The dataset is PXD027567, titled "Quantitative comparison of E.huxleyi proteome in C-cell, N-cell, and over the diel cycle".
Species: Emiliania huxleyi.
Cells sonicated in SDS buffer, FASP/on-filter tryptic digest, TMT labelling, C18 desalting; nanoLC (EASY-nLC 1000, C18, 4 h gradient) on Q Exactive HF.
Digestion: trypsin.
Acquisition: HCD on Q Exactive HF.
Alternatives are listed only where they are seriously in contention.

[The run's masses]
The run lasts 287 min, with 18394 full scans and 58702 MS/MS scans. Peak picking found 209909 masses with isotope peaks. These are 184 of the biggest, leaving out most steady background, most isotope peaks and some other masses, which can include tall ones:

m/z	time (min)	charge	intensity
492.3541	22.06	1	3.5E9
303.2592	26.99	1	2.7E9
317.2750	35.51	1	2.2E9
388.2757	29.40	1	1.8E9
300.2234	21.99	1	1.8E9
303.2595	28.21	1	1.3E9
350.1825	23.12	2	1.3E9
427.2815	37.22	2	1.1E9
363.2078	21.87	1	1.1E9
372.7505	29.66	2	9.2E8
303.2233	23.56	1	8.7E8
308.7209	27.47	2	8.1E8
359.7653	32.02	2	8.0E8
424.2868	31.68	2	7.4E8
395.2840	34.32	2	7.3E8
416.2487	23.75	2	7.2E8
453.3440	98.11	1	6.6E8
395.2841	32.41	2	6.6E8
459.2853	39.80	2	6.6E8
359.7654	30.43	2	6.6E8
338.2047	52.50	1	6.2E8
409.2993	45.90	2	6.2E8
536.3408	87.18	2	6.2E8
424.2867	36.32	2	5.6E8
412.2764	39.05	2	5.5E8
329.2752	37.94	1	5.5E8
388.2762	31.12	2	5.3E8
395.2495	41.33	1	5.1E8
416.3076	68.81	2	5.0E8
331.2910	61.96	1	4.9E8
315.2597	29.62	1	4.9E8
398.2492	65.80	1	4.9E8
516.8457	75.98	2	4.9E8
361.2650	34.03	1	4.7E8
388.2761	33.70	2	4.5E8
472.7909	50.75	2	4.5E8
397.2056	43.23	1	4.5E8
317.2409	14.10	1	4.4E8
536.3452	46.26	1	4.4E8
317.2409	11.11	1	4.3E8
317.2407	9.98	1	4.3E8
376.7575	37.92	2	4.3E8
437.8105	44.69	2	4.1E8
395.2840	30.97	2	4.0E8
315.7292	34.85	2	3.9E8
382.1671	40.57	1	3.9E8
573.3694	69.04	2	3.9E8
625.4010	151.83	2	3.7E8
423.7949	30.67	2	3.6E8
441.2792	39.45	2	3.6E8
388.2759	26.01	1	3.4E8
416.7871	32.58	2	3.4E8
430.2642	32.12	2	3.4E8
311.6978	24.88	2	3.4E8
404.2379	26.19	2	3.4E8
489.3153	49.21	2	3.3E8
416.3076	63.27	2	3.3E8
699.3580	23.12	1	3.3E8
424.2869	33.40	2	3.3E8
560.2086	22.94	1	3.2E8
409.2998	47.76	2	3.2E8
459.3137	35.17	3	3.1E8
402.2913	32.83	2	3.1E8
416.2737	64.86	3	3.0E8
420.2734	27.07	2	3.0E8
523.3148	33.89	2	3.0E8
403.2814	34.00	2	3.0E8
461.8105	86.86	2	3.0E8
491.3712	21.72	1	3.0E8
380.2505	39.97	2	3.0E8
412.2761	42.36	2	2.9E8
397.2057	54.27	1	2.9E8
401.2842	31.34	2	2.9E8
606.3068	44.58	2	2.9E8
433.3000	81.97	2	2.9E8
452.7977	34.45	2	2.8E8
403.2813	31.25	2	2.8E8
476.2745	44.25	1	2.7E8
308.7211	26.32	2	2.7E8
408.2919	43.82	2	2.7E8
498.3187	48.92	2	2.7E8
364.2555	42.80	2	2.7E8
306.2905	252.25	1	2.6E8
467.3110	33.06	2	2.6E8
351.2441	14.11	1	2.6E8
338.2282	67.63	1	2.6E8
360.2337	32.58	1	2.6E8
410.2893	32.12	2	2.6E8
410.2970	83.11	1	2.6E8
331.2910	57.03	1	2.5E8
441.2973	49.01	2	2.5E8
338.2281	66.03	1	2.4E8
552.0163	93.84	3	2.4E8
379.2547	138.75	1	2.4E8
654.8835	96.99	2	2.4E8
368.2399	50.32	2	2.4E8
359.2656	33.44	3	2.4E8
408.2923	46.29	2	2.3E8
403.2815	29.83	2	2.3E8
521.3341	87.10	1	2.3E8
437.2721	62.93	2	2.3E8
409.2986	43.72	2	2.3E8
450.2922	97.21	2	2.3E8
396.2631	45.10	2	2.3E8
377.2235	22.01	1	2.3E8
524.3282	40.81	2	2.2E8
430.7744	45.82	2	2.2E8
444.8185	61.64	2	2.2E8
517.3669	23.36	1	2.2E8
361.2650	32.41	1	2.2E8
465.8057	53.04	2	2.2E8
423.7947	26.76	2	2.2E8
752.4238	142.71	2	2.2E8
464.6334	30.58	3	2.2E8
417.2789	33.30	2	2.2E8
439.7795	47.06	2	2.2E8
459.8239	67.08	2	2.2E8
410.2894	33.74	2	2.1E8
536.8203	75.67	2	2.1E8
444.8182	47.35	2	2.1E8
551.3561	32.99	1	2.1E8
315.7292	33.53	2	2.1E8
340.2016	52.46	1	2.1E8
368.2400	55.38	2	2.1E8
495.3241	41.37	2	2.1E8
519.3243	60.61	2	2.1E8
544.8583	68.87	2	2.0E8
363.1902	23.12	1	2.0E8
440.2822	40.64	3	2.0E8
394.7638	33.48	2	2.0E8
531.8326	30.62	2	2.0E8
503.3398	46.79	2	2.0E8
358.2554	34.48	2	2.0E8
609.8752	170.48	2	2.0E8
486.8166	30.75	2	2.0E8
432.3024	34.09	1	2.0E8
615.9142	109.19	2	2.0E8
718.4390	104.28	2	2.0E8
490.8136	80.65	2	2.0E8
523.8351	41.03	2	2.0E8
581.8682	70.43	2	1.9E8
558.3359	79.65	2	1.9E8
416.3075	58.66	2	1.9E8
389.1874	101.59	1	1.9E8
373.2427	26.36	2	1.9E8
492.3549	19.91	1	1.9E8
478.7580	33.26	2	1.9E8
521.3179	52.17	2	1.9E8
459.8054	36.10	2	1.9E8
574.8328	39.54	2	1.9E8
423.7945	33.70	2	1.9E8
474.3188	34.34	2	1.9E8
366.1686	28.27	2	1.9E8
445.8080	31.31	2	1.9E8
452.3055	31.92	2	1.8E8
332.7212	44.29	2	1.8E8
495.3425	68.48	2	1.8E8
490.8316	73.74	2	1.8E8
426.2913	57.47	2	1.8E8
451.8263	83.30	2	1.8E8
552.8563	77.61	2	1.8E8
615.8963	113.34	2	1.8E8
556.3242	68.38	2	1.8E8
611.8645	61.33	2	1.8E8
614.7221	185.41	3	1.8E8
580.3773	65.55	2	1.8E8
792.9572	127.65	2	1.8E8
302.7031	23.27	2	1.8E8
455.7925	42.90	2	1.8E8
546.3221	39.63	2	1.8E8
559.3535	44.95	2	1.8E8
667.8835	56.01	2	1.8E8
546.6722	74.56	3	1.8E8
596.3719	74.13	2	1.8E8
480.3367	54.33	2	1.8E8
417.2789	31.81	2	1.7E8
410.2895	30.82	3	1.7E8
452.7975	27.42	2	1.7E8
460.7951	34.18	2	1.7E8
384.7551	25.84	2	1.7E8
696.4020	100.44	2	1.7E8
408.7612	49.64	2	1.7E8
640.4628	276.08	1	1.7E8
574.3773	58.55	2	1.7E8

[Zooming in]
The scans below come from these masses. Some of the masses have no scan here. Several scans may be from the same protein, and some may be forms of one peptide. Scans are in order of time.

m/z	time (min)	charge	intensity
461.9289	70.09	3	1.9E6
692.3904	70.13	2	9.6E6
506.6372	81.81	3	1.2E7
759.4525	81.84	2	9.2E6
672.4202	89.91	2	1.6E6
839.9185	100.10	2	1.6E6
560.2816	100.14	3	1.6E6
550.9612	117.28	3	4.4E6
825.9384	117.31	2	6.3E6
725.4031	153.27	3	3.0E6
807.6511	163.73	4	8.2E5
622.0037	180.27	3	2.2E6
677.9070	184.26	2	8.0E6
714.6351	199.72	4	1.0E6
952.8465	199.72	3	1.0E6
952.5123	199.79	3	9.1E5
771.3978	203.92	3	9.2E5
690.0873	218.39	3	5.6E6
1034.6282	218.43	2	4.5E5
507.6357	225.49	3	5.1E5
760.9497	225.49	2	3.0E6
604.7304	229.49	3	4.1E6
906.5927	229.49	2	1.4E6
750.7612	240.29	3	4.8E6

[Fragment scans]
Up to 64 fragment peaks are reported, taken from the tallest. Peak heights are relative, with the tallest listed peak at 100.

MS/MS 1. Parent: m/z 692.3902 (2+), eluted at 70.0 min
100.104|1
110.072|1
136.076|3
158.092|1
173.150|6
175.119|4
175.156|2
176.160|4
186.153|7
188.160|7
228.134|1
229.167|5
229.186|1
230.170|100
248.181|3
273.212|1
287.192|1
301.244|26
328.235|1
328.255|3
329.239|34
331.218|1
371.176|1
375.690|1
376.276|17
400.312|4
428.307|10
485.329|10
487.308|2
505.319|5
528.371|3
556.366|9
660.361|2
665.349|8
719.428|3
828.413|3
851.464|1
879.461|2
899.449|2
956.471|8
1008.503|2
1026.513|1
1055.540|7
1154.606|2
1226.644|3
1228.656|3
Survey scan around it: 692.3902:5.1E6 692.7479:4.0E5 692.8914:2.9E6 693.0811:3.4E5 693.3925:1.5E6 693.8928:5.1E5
Interpreted peaks:
  376.276 y1
  505.319 y2
  665.349 y3
  828.413 y4
  899.449 y5
  956.471 y6
  1055.540 y7
  329.239 b1
  428.307 b2
  485.329 b3
  556.366 b4
  719.428 b5
  879.461 b6
  1008.503 b7
  487.308 y2-H2O
  301.244 a1
  400.312 a2
  528.371 a4
  851.464 a6
  228.134 internal VGA
  136.076 Imm-Y
  230.170 cleaved tag
Putative IDs:
#1 [+229.1629]-VVGAYC[+57.0215]EK[+229.1629]: 99%
From: Clathrin heavy chain linker core motif domain-containing protein (EHUX00137_LOCUS25316, A0A7S3SR03)

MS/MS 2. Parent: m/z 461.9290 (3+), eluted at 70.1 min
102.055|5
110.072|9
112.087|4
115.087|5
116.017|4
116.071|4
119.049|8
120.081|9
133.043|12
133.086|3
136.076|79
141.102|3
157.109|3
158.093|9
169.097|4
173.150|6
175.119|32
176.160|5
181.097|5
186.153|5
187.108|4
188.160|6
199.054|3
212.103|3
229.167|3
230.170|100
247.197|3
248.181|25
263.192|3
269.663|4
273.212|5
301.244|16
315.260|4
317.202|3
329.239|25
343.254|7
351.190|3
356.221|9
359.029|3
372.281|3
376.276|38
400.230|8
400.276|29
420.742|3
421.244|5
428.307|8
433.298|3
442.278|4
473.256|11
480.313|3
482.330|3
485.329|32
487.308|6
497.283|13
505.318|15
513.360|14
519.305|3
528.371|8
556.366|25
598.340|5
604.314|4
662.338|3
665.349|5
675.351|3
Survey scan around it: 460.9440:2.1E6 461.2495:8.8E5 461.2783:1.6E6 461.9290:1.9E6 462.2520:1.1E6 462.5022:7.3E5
The same neutral mass as scan 1, at another charge and at about the same time. Recurring here: that scan's b1, b2, b3, b4, y1, y2 and y3.
Interpreted peaks:
  376.276 y1
  505.318 y2
  665.349 y3
  329.239 b1
  428.307 b2
  485.329 b3
  556.366 b4
  487.308 y2-H2O
  301.244 a1
  528.371 a4
  102.055 Imm-E
  133.043 Imm-C(cam)
  136.076 Imm-Y
  230.170 cleaved tag
Putative IDs:
#1 [+229.1629]-VVGAYC[+57.0215]EK[+229.1629]: 99%
From: Clathrin heavy chain linker core motif domain-containing protein (EHUX00137_LOCUS25316, A0A7S3SR03)

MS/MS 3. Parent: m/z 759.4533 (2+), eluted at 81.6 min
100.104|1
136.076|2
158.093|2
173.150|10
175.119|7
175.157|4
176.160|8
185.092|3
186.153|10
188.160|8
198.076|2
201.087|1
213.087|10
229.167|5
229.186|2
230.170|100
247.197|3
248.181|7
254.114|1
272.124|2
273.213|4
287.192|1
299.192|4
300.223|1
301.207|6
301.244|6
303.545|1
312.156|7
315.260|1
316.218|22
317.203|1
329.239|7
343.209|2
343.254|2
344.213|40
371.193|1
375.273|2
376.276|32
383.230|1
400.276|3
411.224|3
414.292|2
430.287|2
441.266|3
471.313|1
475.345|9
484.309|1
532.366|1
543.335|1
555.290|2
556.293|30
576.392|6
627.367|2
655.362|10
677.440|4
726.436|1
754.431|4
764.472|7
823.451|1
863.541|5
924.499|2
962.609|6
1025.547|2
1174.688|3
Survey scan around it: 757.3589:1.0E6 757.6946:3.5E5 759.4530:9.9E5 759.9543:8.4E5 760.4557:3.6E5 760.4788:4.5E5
Interpreted peaks:
  376.276 y1
  475.345 y2
  576.392 y3
  677.440 y4
  764.472 y5
  863.541 y6
  962.609 y7
  1174.688 y9
  344.213 b1
  441.266 b2
  556.293 b3
  655.362 b4
  754.431 b5
  823.451 b6-H2O
  924.499 b7-H2O
  1025.547 b8-H2O
  316.218 a1
  627.367 a4
  726.436 a5
  185.092 internal PD-CO
  213.087 internal PD
  312.156 internal PDV
  411.224 internal PDVV
  230.170 cleaved tag
Putative IDs:
#1 [+229.1629]-NPDVVSTTVK[+229.1629]: 99%
From: Clathrin heavy chain linker core motif domain-containing protein (EHUX00137_LOCUS25316, A0A7S3SR03)

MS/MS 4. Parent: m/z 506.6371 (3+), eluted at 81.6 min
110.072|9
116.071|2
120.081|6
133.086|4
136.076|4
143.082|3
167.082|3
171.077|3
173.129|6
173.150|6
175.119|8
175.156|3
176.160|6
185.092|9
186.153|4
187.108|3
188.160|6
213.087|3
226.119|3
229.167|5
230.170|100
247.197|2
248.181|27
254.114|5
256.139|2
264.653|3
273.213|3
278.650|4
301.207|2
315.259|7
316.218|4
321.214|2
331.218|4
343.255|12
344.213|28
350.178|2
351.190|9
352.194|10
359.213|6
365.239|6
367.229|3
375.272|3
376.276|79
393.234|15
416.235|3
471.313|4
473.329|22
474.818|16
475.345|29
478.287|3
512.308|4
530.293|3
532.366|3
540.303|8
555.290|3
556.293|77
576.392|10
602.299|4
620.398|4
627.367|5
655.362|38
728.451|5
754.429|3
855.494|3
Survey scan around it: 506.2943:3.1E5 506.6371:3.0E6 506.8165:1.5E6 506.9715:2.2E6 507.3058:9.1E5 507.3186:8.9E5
The same neutral mass as scan 3, at another charge and at about the same time. The peaks in common include that scan's b1, b3, b4, b5, y1, y2 and y3.
Interpreted peaks:
  376.276 y1
  475.345 y2
  576.392 y3
  344.213 b1
  556.293 b3
  655.362 b4
  754.429 b5
  316.218 a1
  627.367 a4
  230.170 cleaved tag
Putative IDs:
#1 [+229.1629]-NPDVVSTTVK[+229.1629]: 99%
From: Clathrin heavy chain linker core motif domain-containing protein (EHUX00137_LOCUS25316, A0A7S3SR03)

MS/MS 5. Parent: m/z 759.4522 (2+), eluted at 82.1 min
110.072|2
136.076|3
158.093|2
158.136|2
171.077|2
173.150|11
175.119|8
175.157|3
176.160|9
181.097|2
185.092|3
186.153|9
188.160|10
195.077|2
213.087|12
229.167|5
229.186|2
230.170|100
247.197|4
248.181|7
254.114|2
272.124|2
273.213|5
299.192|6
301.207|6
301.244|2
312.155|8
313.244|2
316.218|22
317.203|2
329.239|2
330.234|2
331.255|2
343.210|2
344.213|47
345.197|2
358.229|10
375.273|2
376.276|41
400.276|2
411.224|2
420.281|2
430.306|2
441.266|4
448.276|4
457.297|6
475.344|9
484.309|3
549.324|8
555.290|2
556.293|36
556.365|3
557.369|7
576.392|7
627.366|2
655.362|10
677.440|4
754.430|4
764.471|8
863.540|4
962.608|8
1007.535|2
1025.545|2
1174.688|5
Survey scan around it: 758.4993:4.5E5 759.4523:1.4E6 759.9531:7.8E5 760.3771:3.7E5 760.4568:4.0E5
Same neutral mass as scan 4, in a different charge state and at about the same time. Shared peaks include scan 4's b1, b3, b4, b5, y1, y2 and y3.
Interpreted peaks:
  376.276 y1
  475.344 y2
  576.392 y3
  677.440 y4
  764.471 y5
  863.540 y6
  962.608 y7
  1174.688 y9
  344.213 b1
  441.266 b2
  556.293 b3
  655.362 b4
  754.430 b5
  1025.545 b8-H2O
  316.218 a1
  627.366 a4
  185.092 internal PD-CO
  213.087 internal PD
  312.155 internal PDV
  411.224 internal PDVV
  230.170 cleaved tag
Putative IDs:
#1 [+229.1629]-NPDVVSTTVK[+229.1629]: 99%
From: Clathrin heavy chain linker core motif domain-containing protein (EHUX00137_LOCUS25316, A0A7S3SR03)

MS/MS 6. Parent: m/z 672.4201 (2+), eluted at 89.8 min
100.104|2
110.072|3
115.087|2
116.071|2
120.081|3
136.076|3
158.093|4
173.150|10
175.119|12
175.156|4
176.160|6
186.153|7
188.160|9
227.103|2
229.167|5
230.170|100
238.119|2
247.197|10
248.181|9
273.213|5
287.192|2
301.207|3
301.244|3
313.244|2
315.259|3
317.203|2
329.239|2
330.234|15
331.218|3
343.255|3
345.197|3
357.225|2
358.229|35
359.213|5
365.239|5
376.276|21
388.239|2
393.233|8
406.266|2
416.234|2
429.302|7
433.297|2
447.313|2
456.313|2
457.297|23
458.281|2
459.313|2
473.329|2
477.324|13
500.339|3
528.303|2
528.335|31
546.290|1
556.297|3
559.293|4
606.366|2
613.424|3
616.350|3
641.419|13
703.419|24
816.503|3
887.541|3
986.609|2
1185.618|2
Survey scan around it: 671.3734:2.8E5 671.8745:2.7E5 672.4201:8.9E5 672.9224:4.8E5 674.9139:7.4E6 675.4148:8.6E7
Interpreted peaks:
  376.276 y1
  477.324 y2
  606.366 y3
  703.419 y4
  816.503 y5
  887.541 y6
  986.609 y7
  358.229 b1
  457.297 b2
  528.335 b3
  641.419 b4
  459.313 y2-H2O
  330.234 a1
  429.302 a2
  500.339 a3
  613.424 a4
  227.103 internal PE
  230.170 cleaved tag
Putative IDs:
#1 [+229.1629]-QVALPETK[+229.1629]: 99%
From: Clathrin heavy chain linker core motif domain-containing protein (EHUX00137_LOCUS25316, A0A7S3SR03)

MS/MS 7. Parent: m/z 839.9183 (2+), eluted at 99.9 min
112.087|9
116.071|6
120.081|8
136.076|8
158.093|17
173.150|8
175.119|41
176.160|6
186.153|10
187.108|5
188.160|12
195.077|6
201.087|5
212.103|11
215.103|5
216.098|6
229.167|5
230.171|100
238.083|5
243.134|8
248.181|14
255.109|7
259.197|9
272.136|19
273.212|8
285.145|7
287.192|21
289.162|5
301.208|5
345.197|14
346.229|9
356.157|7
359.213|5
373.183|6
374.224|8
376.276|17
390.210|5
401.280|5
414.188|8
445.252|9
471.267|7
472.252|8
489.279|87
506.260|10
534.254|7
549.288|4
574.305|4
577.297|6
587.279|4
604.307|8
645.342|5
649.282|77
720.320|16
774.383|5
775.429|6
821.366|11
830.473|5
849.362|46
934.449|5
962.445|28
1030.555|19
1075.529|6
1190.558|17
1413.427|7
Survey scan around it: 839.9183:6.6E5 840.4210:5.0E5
Interpreted peaks:
  175.119 y1
  289.162 y2
  390.210 y3
  489.279 y4
  604.307 y5
  830.473 y7
  1030.555 y9
  287.192 b1
  374.224 b2
  534.254 b3
  649.282 b4
  720.320 b5
  849.362 b6
  962.445 b7
  1075.529 b8
  1190.558 b9
  158.093 y1-NH3
  272.136 y2-NH3
  373.183 y3-NH3
  471.267 y4-H2O
  472.252 y4-NH3
  587.279 y5-NH3
  259.197 a1
  346.229 a2
  506.260 a3
  821.366 a6
  934.449 a7
  187.108 internal DV-CO
  201.087 internal AE
  215.103 internal DV
  216.098 internal TN
  243.134 internal EL
  112.087 Imm-R-NH3
  230.171 cleaved tag
Putative IDs:
#1 [+229.1629]-GSC[+57.0215]DAELIDVTNR: 99%
From: Clathrin heavy chain linker core motif domain-containing protein (EHUX00137_LOCUS25316, A0A7S3SR03)

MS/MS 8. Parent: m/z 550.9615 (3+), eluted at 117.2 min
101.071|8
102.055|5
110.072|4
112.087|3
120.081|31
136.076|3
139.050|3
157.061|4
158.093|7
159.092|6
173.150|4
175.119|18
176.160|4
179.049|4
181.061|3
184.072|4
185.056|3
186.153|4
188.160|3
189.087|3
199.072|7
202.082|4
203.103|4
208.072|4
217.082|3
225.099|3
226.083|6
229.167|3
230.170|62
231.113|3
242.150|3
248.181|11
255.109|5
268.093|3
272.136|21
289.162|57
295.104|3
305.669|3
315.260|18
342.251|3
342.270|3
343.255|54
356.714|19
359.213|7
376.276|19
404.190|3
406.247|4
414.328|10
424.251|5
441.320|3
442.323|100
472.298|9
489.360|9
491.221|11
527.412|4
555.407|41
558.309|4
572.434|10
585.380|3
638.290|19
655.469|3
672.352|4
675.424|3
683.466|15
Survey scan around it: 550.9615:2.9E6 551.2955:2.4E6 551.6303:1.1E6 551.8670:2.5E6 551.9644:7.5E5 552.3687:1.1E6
Interpreted peaks:
  175.119 y1
  289.162 y2
  404.190 y3
  491.221 y4
  638.290 y5
  343.255 b1
  442.323 b2
  555.407 b3
  683.466 b4
  158.093 y1-NH3
  272.136 y2-NH3
  315.260 a1
  414.328 a2
  527.412 a3
  655.469 a4
  184.072 internal NS-H2O
  189.087 internal SE-CO
  199.072 internal SE-H2O
  202.082 internal NS
  217.082 internal SE
  242.150 internal LQ
  101.071 Imm-Q
  102.055 Imm-E
  112.087 Imm-R-NH3
  120.081 Imm-F
  230.170 cleaved tag
Putative IDs:
#1 [+229.1629]-IVLQNSEFSDNR: 99%
From: Clathrin heavy chain linker core motif domain-containing protein (EHUX00137_LOCUS25316, A0A7S3SR03)

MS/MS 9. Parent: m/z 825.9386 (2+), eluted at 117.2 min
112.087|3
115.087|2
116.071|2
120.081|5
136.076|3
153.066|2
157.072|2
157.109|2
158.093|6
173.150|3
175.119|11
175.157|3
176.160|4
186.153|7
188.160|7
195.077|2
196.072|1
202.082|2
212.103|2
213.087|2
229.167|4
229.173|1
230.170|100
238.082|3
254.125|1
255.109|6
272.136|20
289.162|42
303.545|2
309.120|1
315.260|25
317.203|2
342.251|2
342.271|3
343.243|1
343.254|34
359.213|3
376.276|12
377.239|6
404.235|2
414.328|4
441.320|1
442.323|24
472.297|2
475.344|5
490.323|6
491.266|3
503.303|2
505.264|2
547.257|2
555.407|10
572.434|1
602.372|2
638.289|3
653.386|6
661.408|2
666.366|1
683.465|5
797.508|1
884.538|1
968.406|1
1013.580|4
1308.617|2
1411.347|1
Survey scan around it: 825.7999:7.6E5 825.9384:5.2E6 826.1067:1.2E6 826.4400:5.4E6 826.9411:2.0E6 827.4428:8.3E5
Same neutral mass as scan 8, in a different charge state and at about the same time. Shared peaks include scan 8's b1, b2, b3, b4, y1, y2 and y5.
Interpreted peaks:
  175.119 y1
  289.162 y2
  638.289 y5
  968.406 y8
  1308.617 y11
  343.254 b1
  442.323 b2
  555.407 b3
  683.465 b4
  797.508 b5
  884.538 b6
  1013.580 b7
  157.109 y1-H2O
  158.093 y1-NH3
  272.136 y2-NH3
  315.260 a1
  414.328 a2
  202.082 internal NS
  112.087 Imm-R-NH3
  120.081 Imm-F
  230.170 cleaved tag
Putative IDs:
#1 [+229.1629]-IVLQNSEFSDNR: 99%
From: Clathrin heavy chain linker core motif domain-containing protein (EHUX00137_LOCUS25316, A0A7S3SR03)

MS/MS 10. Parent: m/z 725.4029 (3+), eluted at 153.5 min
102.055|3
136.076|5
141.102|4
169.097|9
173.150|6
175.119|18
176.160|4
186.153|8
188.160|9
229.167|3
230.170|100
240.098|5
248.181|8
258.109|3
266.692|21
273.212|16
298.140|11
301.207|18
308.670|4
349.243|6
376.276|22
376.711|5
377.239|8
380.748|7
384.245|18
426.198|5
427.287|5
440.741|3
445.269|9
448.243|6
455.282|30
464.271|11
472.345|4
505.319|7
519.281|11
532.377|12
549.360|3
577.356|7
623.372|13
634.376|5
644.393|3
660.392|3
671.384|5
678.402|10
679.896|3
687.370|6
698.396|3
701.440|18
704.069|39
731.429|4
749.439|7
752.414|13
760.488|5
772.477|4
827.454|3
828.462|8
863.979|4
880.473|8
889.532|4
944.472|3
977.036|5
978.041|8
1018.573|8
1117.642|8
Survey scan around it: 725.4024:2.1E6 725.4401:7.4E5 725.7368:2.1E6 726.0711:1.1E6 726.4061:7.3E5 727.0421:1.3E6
Interpreted peaks:
  175.119 y1
  532.377 y2
  266.692 y2++
  760.488 y4
  380.748 y4++
  889.532 y5
  445.269 y5++
  1018.573 y6
  1117.642 y7
  679.896 y9++
  828.462 y12++
  863.979 y13++
  301.207 b1
  448.243 b2
  519.281 b3
  687.370 b5
  944.472 b7
  644.393 y3-NH3
  671.384 y9-NH3++
  384.245 b2-CH4SO
  455.282 b3-CH4SO
  623.372 b5-CH4SO
  752.414 b6-CH4SO
  880.473 b7-CH4SO
  273.212 a1
  704.069 prec-CH4SO+++
  298.140 internal PAE
  426.198 internal PAEQ
  102.055 Imm-E
  230.170 cleaved tag
Putative IDs:
#1 [+229.1629]-AM[+15.9949]APAEQLVEEVEK[+229.1629]R: 99%
From: Clathrin heavy chain linker core motif domain-containing protein (EHUX00137_LOCUS25316, A0A7S3SR03)

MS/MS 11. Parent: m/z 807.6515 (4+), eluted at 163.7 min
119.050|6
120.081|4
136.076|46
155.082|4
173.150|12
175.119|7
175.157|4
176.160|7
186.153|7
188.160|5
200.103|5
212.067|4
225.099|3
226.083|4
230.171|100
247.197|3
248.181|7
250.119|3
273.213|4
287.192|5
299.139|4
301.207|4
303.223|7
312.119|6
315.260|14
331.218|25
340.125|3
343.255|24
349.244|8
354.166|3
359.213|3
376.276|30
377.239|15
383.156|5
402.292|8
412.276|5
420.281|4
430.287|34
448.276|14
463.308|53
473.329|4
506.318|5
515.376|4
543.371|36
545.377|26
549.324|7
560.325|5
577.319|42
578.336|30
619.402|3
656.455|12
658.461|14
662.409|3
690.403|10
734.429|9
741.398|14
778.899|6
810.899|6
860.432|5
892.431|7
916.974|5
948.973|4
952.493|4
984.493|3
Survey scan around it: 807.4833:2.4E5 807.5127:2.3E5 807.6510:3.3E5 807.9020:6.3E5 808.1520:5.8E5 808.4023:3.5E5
Interpreted peaks:
  376.276 y1
  463.308 y2
  578.336 y3
  741.398 y4
  343.255 b1
  506.318 b2
  619.402 b3
  734.429 b4
  810.899 b11++
  892.431 b12++
  948.973 b13++
  984.493 b14++
  560.325 y3-H2O
  315.260 a1
  136.076 Imm-Y
  230.171 cleaved tag
Putative IDs:
#1 [+229.1629]-IYIDM[+15.9949]NNRPEEYLAQNNYYDSK[+229.1629]: 99%
From: Clathrin heavy chain linker core motif domain-containing protein (EHUX00137_LOCUS25316, A0A7S3SR03)

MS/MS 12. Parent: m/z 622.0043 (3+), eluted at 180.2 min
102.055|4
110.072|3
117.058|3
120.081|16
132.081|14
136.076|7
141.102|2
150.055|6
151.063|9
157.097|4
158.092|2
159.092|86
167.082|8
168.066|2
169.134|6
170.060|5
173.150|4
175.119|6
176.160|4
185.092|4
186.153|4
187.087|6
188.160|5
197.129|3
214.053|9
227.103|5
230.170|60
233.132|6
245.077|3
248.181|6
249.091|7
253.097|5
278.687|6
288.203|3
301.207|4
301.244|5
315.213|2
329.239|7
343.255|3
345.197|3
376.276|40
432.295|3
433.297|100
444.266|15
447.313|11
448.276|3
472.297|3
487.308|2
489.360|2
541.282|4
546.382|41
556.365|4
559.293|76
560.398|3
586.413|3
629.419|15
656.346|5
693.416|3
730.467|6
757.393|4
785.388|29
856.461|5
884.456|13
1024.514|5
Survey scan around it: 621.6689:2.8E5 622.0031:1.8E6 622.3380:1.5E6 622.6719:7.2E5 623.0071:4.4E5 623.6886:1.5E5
Interpreted peaks:
  376.276 y1
  433.297 y2
  546.382 y3
  693.416 y4
  329.239 b1
  444.266 b2
  559.293 b3
  656.346 b4
  785.388 b5
  884.456 b6
  629.419 y4-CH4SO
  730.467 y5-CH4SO
  541.282 b3-H2O
  301.244 a1
  757.393 a5
  856.461 a6
  227.103 internal PE
  249.091 internal TM[+15.9949]
  102.055 Imm-E
  159.092 Imm-W
  230.170 cleaved tag
Putative IDs:
#1 [+229.1629]-VDDPEVWTM[+15.9949]LGK[+229.1629]: 99%
From: Clathrin heavy chain linker core motif domain-containing protein (EHUX00137_LOCUS25316, A0A7S3SR03)

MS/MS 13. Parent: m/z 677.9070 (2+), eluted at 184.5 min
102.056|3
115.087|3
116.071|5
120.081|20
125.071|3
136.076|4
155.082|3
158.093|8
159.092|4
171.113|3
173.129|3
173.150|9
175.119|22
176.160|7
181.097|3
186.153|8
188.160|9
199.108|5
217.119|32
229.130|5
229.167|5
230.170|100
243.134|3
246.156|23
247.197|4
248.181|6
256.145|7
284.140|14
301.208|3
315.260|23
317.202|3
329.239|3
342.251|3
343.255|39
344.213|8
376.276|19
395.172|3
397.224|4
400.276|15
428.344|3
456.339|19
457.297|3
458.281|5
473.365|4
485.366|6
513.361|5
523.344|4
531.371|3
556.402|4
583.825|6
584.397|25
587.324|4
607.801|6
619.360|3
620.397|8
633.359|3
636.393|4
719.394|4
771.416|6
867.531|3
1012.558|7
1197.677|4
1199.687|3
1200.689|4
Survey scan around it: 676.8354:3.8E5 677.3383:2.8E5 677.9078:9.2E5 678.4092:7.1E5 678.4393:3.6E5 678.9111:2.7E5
Interpreted peaks:
  175.119 y1
  246.156 y2
  771.416 y6
  1012.558 y8
  343.255 b1
  456.339 b2
  584.397 b3
  867.531 b5
  158.093 y1-NH3
  229.130 y2-NH3
  315.260 a1
  428.344 a2
  556.402 a3
  397.224 internal PWL
  102.056 Imm-E
  159.092 Imm-W
  230.170 cleaved tag
Putative IDs:
#1 [+229.1629]-LLQPWLEAR: 99%
From: Clathrin heavy chain linker core motif domain-containing protein (EHUX00137_LOCUS25316, A0A7S3SR03)

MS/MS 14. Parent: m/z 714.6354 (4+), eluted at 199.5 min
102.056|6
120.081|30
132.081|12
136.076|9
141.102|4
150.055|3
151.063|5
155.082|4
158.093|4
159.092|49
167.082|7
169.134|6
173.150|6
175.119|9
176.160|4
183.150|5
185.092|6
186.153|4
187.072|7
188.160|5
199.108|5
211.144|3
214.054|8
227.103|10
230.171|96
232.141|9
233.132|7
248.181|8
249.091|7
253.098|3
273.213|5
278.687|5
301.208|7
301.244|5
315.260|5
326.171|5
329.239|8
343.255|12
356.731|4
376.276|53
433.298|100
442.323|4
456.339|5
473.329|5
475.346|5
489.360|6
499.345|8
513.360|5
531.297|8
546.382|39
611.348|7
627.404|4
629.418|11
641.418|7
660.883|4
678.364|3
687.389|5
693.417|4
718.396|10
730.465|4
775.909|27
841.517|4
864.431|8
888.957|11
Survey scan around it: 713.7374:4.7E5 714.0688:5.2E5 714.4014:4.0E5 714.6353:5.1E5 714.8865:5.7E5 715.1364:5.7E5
Against scan 12, the neutral mass is about 991.52 Da heavier. Recurring here: scan 12's y1, y2, y3 and y4.
Interpreted peaks:
  376.276 y1
  433.298 y2
  546.382 y3
  693.417 y4
  301.208 b1
  531.297 b3
  678.364 b4
  864.431 b6
  611.348 b7++
  660.883 b8++
  718.396 b9++
  775.909 b10++
  888.957 b12++
  629.418 y4-CH4SO
  730.465 y5-CH4SO
  273.213 a1
  187.072 internal AD
  199.108 internal PE-CO
  227.103 internal PE
  249.091 internal TM[+15.9949]
  326.171 internal PEV
  687.389 internal DK[+229.1629]VD
  102.056 Imm-E
  120.081 Imm-F
  159.092 Imm-W
  230.171 cleaved tag
Putative IDs:
#1 [+229.1629]-ATEFADK[+229.1629]VDDPEVWTM[+15.9949]LGK[+229.1629]: 99%
From: Clathrin heavy chain linker core motif domain-containing protein (EHUX00137_LOCUS25316, A0A7S3SR03)

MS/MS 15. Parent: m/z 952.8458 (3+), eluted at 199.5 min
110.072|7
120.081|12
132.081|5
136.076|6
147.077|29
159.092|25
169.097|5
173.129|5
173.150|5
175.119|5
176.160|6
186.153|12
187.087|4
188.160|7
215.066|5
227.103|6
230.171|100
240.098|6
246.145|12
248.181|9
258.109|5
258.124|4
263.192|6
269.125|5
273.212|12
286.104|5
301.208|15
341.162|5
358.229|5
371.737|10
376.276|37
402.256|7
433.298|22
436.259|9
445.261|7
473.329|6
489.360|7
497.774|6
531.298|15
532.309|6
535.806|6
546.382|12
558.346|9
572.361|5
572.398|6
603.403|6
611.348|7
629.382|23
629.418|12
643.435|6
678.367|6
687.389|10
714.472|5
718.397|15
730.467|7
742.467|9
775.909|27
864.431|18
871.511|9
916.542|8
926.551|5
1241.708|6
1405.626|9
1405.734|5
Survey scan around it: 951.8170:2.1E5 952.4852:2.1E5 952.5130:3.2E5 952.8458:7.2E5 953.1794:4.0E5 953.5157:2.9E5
Interpreted peaks:
  376.276 y1
  433.298 y2
  546.382 y3
  301.208 b1
  402.256 b2
  531.298 b3
  678.367 b4
  864.431 b6
  611.348 b7++
  718.397 b9++
  775.909 b10++
  629.418 y4-CH4SO
  730.467 y5-CH4SO
  916.542 y6-CH4SO
  1241.708 y9-CH4SO
  273.212 a1
  572.361 internal DK[+229.1629]V
  687.389 internal DK[+229.1629]VD
  120.081 Imm-F
  159.092 Imm-W
  230.171 cleaved tag
Putative IDs:
#1 [+229.1629]-ATEFADK[+229.1629]VDDPEVWTM[+15.9949]LGK[+229.1629] with an M+1 precursor: 95%
From: Clathrin heavy chain linker core motif domain-containing protein (EHUX00137_LOCUS25316, A0A7S3SR03)

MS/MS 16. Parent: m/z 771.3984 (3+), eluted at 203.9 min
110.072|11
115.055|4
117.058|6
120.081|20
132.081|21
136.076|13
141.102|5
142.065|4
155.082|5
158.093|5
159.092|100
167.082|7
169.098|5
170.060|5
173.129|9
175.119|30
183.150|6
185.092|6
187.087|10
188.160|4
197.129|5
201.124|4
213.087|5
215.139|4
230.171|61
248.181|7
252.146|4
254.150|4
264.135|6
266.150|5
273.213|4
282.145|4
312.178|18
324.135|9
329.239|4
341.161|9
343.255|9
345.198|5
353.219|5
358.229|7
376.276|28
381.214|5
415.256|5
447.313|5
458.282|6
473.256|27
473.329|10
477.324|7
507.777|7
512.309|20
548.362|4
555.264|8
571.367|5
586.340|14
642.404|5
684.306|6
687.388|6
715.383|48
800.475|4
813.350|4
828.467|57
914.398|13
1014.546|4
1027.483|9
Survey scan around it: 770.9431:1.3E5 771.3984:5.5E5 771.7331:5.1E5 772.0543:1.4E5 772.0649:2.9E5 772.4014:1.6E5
Interpreted peaks:
  175.119 y1
  312.178 y2
  555.264 y4
  684.306 y5
  813.350 y6
  914.398 y7
  1027.483 y8
  358.229 b1
  473.256 b2
  586.340 b3
  715.383 b4
  828.467 b5
  1014.546 b6
  158.093 y1-NH3
  687.388 a4
  800.475 a5
  173.129 internal TV-CO
  197.129 internal LT-H2O
  201.124 internal TV
  215.139 internal LT
  415.256 internal TVLT
  110.072 Imm-H
  159.092 Imm-W
  230.171 cleaved tag
Putative IDs:
#1 [+229.1629]-QDLELWATVLTEENEHR: 99%
From: Clathrin heavy chain linker core motif domain-containing protein (EHUX00137_LOCUS25316, A0A7S3SR03)

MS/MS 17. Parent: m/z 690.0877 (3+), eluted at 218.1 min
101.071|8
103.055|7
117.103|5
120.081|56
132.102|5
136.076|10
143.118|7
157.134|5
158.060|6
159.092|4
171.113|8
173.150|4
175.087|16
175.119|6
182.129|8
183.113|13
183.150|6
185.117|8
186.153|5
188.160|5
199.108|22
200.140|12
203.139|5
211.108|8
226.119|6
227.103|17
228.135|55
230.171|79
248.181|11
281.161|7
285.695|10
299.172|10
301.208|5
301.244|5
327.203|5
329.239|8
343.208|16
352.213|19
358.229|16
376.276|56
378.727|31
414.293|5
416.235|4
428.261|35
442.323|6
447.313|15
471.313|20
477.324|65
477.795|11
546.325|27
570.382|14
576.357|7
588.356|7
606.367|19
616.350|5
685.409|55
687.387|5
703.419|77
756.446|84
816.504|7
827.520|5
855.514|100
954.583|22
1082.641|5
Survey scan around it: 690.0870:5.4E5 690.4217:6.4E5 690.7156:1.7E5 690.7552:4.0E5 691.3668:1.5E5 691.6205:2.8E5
Relative to scan 6, this peptide measures about 724.42 Da heavier. The peaks in common include scan 6's b1, y1, y2, y3, y4 and y5.
Interpreted peaks:
  376.276 y1
  477.324 y2
  606.367 y3
  703.419 y4
  352.213 y4++
  816.504 y5
  358.229 b1
  471.313 b2
  570.382 b3
  685.409 b4
  756.446 b5
  855.514 b6
  954.583 b7
  1082.641 b8
  588.356 y3-H2O
  343.208 y4-H2O++
  827.520 a6
  143.118 internal AV-CO
  171.113 internal AV
  199.108 internal PE-CO
  200.140 internal VQ-CO
  227.103 internal PE
  228.135 internal VQ
  299.172 internal QVA
  327.203 internal VVQ
  101.071 Imm-Q
  230.171 cleaved tag
Putative IDs:
#1 [+229.1629]-QLVDAVVQVALPETK[+229.1629]: 99%
From: Clathrin heavy chain linker core motif domain-containing protein (EHUX00137_LOCUS25316, A0A7S3SR03)

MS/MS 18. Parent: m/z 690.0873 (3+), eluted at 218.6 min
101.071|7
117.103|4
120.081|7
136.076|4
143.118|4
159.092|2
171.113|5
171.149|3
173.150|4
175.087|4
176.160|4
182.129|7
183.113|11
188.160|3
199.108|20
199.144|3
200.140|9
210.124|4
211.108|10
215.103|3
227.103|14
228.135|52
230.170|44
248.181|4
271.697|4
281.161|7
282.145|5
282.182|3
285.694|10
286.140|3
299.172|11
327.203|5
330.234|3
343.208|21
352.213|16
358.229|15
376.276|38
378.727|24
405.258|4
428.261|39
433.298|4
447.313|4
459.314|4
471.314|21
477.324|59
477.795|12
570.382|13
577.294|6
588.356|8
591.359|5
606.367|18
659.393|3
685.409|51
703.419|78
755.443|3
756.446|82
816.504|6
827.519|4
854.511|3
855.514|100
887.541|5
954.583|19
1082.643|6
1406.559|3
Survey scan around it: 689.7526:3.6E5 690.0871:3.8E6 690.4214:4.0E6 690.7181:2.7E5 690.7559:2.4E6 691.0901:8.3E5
Same precursor as scan 17. Recurring here: that scan's b7, b8, y1, y2, y3, y4, y4++ and y5.
Interpreted peaks:
  376.276 y1
  477.324 y2
  606.367 y3
  703.419 y4
  352.213 y4++
  816.504 y5
  887.541 y6
  358.229 b1
  471.314 b2
  570.382 b3
  685.409 b4
  756.446 b5
  855.514 b6
  954.583 b7
  1082.643 b8
  459.314 y2-H2O
  588.356 y3-H2O
  343.208 y4-H2O++
  330.234 a1
  827.519 a6
  143.118 internal AV-CO
  171.113 internal AV
  171.149 internal VV-CO
  199.108 internal PE-CO
  199.144 internal VV
  200.140 internal VQ-CO
  215.103 internal VD
  227.103 internal PE
  228.135 internal VQ
  282.182 internal ALP
  286.140 internal VDA
  299.172 internal QVA
  327.203 internal VVQ
  101.071 Imm-Q
  230.170 cleaved tag
Putative IDs:
#1 [+229.1629]-QLVDAVVQVALPETK[+229.1629]: 99%
From: Clathrin heavy chain linker core motif domain-containing protein (EHUX00137_LOCUS25316, A0A7S3SR03)

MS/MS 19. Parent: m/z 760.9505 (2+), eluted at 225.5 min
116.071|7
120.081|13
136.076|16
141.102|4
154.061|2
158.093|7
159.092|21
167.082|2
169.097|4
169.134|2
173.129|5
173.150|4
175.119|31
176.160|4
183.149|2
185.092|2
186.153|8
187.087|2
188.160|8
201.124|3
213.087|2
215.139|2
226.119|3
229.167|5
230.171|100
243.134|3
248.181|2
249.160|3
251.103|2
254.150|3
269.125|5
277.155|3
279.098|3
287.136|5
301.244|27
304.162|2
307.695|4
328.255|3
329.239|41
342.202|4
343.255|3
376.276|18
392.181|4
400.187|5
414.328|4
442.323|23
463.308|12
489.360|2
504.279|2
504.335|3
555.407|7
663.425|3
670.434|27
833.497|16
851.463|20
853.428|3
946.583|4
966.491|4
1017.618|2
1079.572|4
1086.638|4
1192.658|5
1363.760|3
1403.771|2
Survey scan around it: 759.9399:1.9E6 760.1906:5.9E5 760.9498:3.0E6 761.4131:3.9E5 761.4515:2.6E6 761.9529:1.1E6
Interpreted peaks:
  175.119 y1
  304.162 y2
  504.279 y4
  851.463 y7
  966.491 y8
  1079.572 y9
  1192.658 y10
  329.239 b1
  442.323 b2
  555.407 b3
  670.434 b4
  833.497 b5
  946.583 b6
  1017.618 b7
  158.093 y1-NH3
  287.136 y2-NH3
  1086.638 b8-H2O
  301.244 a1
  414.328 a2
  173.129 internal SI-CO
  201.124 internal SI
  215.139 internal IE-CO
  243.134 internal IE
  249.160 internal YI-CO
  251.103 internal DY-CO
  277.155 internal YI
  279.098 internal DY
  342.202 internal LID
  392.181 internal IDY
  136.076 Imm-Y
  230.171 cleaved tag
Putative IDs:
#1 [+229.1629]-VLIDYIASIER: 99%
From: Clathrin heavy chain linker core motif domain-containing protein (EHUX00137_LOCUS25316, A0A7S3SR03)

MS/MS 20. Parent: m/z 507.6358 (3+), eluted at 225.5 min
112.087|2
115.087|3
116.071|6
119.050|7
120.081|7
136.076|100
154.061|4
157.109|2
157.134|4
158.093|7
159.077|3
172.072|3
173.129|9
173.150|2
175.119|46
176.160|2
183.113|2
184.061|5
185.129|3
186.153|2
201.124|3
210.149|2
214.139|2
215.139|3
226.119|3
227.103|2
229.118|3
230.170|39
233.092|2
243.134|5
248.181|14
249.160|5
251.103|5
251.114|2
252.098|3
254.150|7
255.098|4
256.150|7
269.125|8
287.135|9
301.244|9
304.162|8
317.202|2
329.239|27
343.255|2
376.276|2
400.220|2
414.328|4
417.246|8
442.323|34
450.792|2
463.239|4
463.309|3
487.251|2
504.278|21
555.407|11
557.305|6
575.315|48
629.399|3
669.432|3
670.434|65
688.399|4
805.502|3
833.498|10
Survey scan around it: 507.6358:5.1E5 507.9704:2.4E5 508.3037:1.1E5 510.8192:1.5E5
The same neutral mass as scan 19, in a different charge state and at about the same time. The peaks in common include scan 19's b1, b2, b3, b4, b5, y1, y2 and y4.
Interpreted peaks:
  175.119 y1
  304.162 y2
  417.246 y3
  504.278 y4
  575.315 y5
  688.399 y6
  329.239 b1
  442.323 b2
  555.407 b3
  670.434 b4
  833.498 b5
  157.109 y1-H2O
  158.093 y1-NH3
  287.135 y2-NH3
  400.220 y3-NH3
  487.251 y4-NH3
  557.305 y5-H2O
  301.244 a1
  414.328 a2
  805.502 a5
  157.134 internal IA-CO
  159.077 internal AS
  173.129 internal SI-CO
  183.113 internal SI-H2O
  185.129 internal IA
  201.124 internal SI
  215.139 internal IE-CO
  229.118 internal ID
  243.134 internal IE
  112.087 Imm-R-NH3
  136.076 Imm-Y
  230.170 cleaved tag
Putative IDs:
#1 [+229.1629]-VLIDYIASIER: 99%
From: Clathrin heavy chain linker core motif domain-containing protein (EHUX00137_LOCUS25316, A0A7S3SR03)

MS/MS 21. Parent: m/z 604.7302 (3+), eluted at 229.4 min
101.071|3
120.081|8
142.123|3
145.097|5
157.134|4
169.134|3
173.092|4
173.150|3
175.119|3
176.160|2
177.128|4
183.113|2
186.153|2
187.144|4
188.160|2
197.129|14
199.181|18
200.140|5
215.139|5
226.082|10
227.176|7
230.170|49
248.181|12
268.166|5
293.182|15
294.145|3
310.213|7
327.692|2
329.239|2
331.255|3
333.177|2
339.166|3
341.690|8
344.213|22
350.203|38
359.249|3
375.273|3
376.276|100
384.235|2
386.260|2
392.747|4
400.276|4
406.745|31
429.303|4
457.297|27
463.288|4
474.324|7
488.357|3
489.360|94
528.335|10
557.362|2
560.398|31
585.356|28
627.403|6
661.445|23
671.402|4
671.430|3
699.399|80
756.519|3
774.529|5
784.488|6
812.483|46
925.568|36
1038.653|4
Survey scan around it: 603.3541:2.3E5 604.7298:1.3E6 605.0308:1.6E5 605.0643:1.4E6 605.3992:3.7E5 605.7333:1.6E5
Interpreted peaks:
  376.276 y1
  489.360 y2
  560.398 y3
  661.445 y4
  774.529 y5
  344.213 b1
  457.297 b2
  585.356 b3
  699.399 b4
  812.483 b5
  925.568 b6
  1038.653 b7
  359.249 y1-NH3
  756.519 y5-H2O
  429.303 a2
  557.362 a3
  671.402 a4
  784.488 a5
  145.097 internal TA-CO
  173.092 internal TA
  187.144 internal LT-CO
  197.129 internal LT-H2O
  199.181 internal LL-CO
  215.139 internal LT
  227.176 internal LL
  101.071 Imm-Q
  230.170 cleaved tag
Putative IDs:
#1 [+229.1629]-NLQNLLILTAIK[+229.1629]: 99%
From: Clathrin heavy chain linker core motif domain-containing protein (EHUX00137_LOCUS25316, A0A7S3SR03)

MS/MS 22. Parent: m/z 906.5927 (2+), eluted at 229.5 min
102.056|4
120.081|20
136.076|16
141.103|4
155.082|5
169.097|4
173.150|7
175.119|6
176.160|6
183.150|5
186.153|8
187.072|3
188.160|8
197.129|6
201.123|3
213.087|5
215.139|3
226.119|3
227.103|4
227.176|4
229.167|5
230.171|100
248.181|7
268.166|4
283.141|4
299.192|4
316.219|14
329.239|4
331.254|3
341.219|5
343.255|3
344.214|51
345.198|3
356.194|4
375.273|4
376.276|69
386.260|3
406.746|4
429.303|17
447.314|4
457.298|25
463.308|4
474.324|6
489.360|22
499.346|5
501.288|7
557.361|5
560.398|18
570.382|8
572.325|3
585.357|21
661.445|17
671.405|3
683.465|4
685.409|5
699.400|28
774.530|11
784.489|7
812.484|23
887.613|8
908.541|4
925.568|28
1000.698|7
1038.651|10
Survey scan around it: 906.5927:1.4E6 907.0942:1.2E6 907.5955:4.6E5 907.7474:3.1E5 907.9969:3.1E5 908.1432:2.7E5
The same neutral mass as scan 21, at another charge and at about the same time. Shared peaks include scan 21's b5, b6, b7, y1, y2, y3, y4 and y5.
Interpreted peaks:
  376.276 y1
  489.360 y2
  560.398 y3
  661.445 y4
  774.530 y5
  887.613 y6
  1000.698 y7
  344.214 b1
  457.298 b2
  585.357 b3
  699.400 b4
  812.484 b5
  925.568 b6
  1038.651 b7
  908.541 b6-NH3
  316.219 a1
  429.303 a2
  557.361 a3
  671.405 a4
  784.489 a5
  197.129 internal LT-H2O
  215.139 internal LT
  227.176 internal LL
  341.219 internal NLL
  356.194 internal LQN
  230.171 cleaved tag
Putative IDs:
#1 [+229.1629]-NLQNLLILTAIK[+229.1629]: 99%
From: Clathrin heavy chain linker core motif domain-containing protein (EHUX00137_LOCUS25316, A0A7S3SR03)

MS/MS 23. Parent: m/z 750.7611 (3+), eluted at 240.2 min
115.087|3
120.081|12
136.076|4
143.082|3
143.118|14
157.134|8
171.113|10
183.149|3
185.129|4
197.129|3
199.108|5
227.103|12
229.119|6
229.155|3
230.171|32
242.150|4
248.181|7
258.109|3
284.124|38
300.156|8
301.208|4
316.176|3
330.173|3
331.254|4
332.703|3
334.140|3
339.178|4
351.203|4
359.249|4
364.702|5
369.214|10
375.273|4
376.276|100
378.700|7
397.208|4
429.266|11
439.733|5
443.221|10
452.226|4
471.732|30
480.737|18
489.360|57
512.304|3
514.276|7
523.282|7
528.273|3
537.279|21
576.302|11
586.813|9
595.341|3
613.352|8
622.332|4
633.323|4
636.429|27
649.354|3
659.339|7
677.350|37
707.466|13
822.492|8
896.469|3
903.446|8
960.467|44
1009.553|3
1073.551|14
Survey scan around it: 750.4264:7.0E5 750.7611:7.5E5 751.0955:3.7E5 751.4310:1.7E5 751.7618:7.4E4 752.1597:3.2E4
Interpreted peaks:
  376.276 y1
  489.360 y2
  636.429 y3
  707.466 y4
  822.492 y5
  301.208 b1
  429.266 b2
  576.302 b3
  677.350 b4
  903.446 b6
  960.467 b7
  1073.551 b8
  359.249 y1-NH3
  512.304 b3-CH4SO
  613.352 b4-CH4SO
  659.339 b4-H2O
  896.469 b7-CH4SO
  1009.553 b8-CH4SO
  649.354 a4
  115.087 internal AA-CO
  143.082 internal AA
  143.118 internal GI-CO
  157.134 internal AI-CO
  171.113 internal GI
  185.129 internal AI
  199.108 internal TP
  227.103 internal PE
  229.119 internal ID
  242.150 internal VAA
  284.124 internal PEG
  300.156 internal EGI
  334.140 internal DAF
  397.208 internal PEGI
  120.081 Imm-F
  230.171 cleaved tag
Putative IDs:
#1 [+229.1629]-AQM[+15.9949]TPEGIVAAIDAFIK[+229.1629] with an M+1 precursor: 99%
From: Clathrin heavy chain linker core motif domain-containing protein (EHUX00137_LOCUS25316, A0A7S3SR03)

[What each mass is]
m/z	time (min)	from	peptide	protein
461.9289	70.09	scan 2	[+229.1629]-VVGAYC[+57.0215]EK[+229.1629]	Clathrin heavy chain linker core motif domain-containing protein (A0A7S3SR03)
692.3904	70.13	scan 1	[+229.1629]-VVGAYC[+57.0215]EK[+229.1629]	Clathrin heavy chain linker core motif domain-containing protein (A0A7S3SR03)
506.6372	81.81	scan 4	[+229.1629]-NPDVVSTTVK[+229.1629]	Clathrin heavy chain linker core motif domain-containing protein (A0A7S3SR03)
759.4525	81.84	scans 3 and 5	[+229.1629]-NPDVVSTTVK[+229.1629]	Clathrin heavy chain linker core motif domain-containing protein (A0A7S3SR03)
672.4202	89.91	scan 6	[+229.1629]-QVALPETK[+229.1629]	Clathrin heavy chain linker core motif domain-containing protein (A0A7S3SR03)
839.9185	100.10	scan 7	[+229.1629]-GSC[+57.0215]DAELIDVTNR	Clathrin heavy chain linker core motif domain-containing protein (A0A7S3SR03)
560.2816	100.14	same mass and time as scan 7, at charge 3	[+229.1629]-GSC[+57.0215]DAELIDVTNR	Clathrin heavy chain linker core motif domain-containing protein (A0A7S3SR03)
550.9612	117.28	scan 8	[+229.1629]-IVLQNSEFSDNR	Clathrin heavy chain linker core motif domain-containing protein (A0A7S3SR03)
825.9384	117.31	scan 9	[+229.1629]-IVLQNSEFSDNR	Clathrin heavy chain linker core motif domain-containing protein (A0A7S3SR03)
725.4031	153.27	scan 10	[+229.1629]-AM[+15.9949]APAEQLVEEVEK[+229.1629]R	Clathrin heavy chain linker core motif domain-containing protein (A0A7S3SR03)
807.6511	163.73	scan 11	[+229.1629]-IYIDM[+15.9949]NNRPEEYLAQNNYYDSK[+229.1629]	Clathrin heavy chain linker core motif domain-containing protein (A0A7S3SR03)
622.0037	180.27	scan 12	[+229.1629]-VDDPEVWTM[+15.9949]LGK[+229.1629]	Clathrin heavy chain linker core motif domain-containing protein (A0A7S3SR03)
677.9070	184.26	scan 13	[+229.1629]-LLQPWLEAR	Clathrin heavy chain linker core motif domain-containing protein (A0A7S3SR03)
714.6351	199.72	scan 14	[+229.1629]-ATEFADK[+229.1629]VDDPEVWTM[+15.9949]LGK[+229.1629]	Clathrin heavy chain linker core motif domain-containing protein (A0A7S3SR03)
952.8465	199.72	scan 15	[+229.1629]-ATEFADK[+229.1629]VDDPEVWTM[+15.9949]LGK[+229.1629] with an M+1 precursor	Clathrin heavy chain linker core motif domain-containing protein (A0A7S3SR03)
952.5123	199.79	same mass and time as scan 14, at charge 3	[+229.1629]-ATEFADK[+229.1629]VDDPEVWTM[+15.9949]LGK[+229.1629]	Clathrin heavy chain linker core motif domain-containing protein (A0A7S3SR03)
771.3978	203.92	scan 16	[+229.1629]-QDLELWATVLTEENEHR	Clathrin heavy chain linker core motif domain-containing protein (A0A7S3SR03)
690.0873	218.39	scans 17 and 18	[+229.1629]-QLVDAVVQVALPETK[+229.1629]	Clathrin heavy chain linker core motif domain-containing protein (A0A7S3SR03)
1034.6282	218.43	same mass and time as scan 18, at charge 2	[+229.1629]-QLVDAVVQVALPETK[+229.1629]	Clathrin heavy chain linker core motif domain-containing protein (A0A7S3SR03)
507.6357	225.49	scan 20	[+229.1629]-VLIDYIASIER	Clathrin heavy chain linker core motif domain-containing protein (A0A7S3SR03)
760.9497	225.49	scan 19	[+229.1629]-VLIDYIASIER	Clathrin heavy chain linker core motif domain-containing protein (A0A7S3SR03)
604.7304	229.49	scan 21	[+229.1629]-NLQNLLILTAIK[+229.1629]	Clathrin heavy chain linker core motif domain-containing protein (A0A7S3SR03)
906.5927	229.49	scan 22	[+229.1629]-NLQNLLILTAIK[+229.1629]	Clathrin heavy chain linker core motif domain-containing protein (A0A7S3SR03)
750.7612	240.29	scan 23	[+229.1629]-AQM[+15.9949]TPEGIVAAIDAFIK[+229.1629] with an M+1 precursor	Clathrin heavy chain linker core motif domain-containing protein (A0A7S3SR03)

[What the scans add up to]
- Scans 1, 2, 3, 4, 5, 6, 7, 8, 9, 10, 11, 12, 13, 14, 15, 16, 17, 18, 19, 20, 21, 22 and 23: 15 peptides of Clathrin heavy chain linker core motif domain-containing protein (EHUX00137_LOCUS25316, A0A7S3SR03). These scans cover residues 871-885, 890-898, 915-944, 957-969, 984-1000, 1002-1026, 1044-1067 and 1117-1163 of its 1713 residues.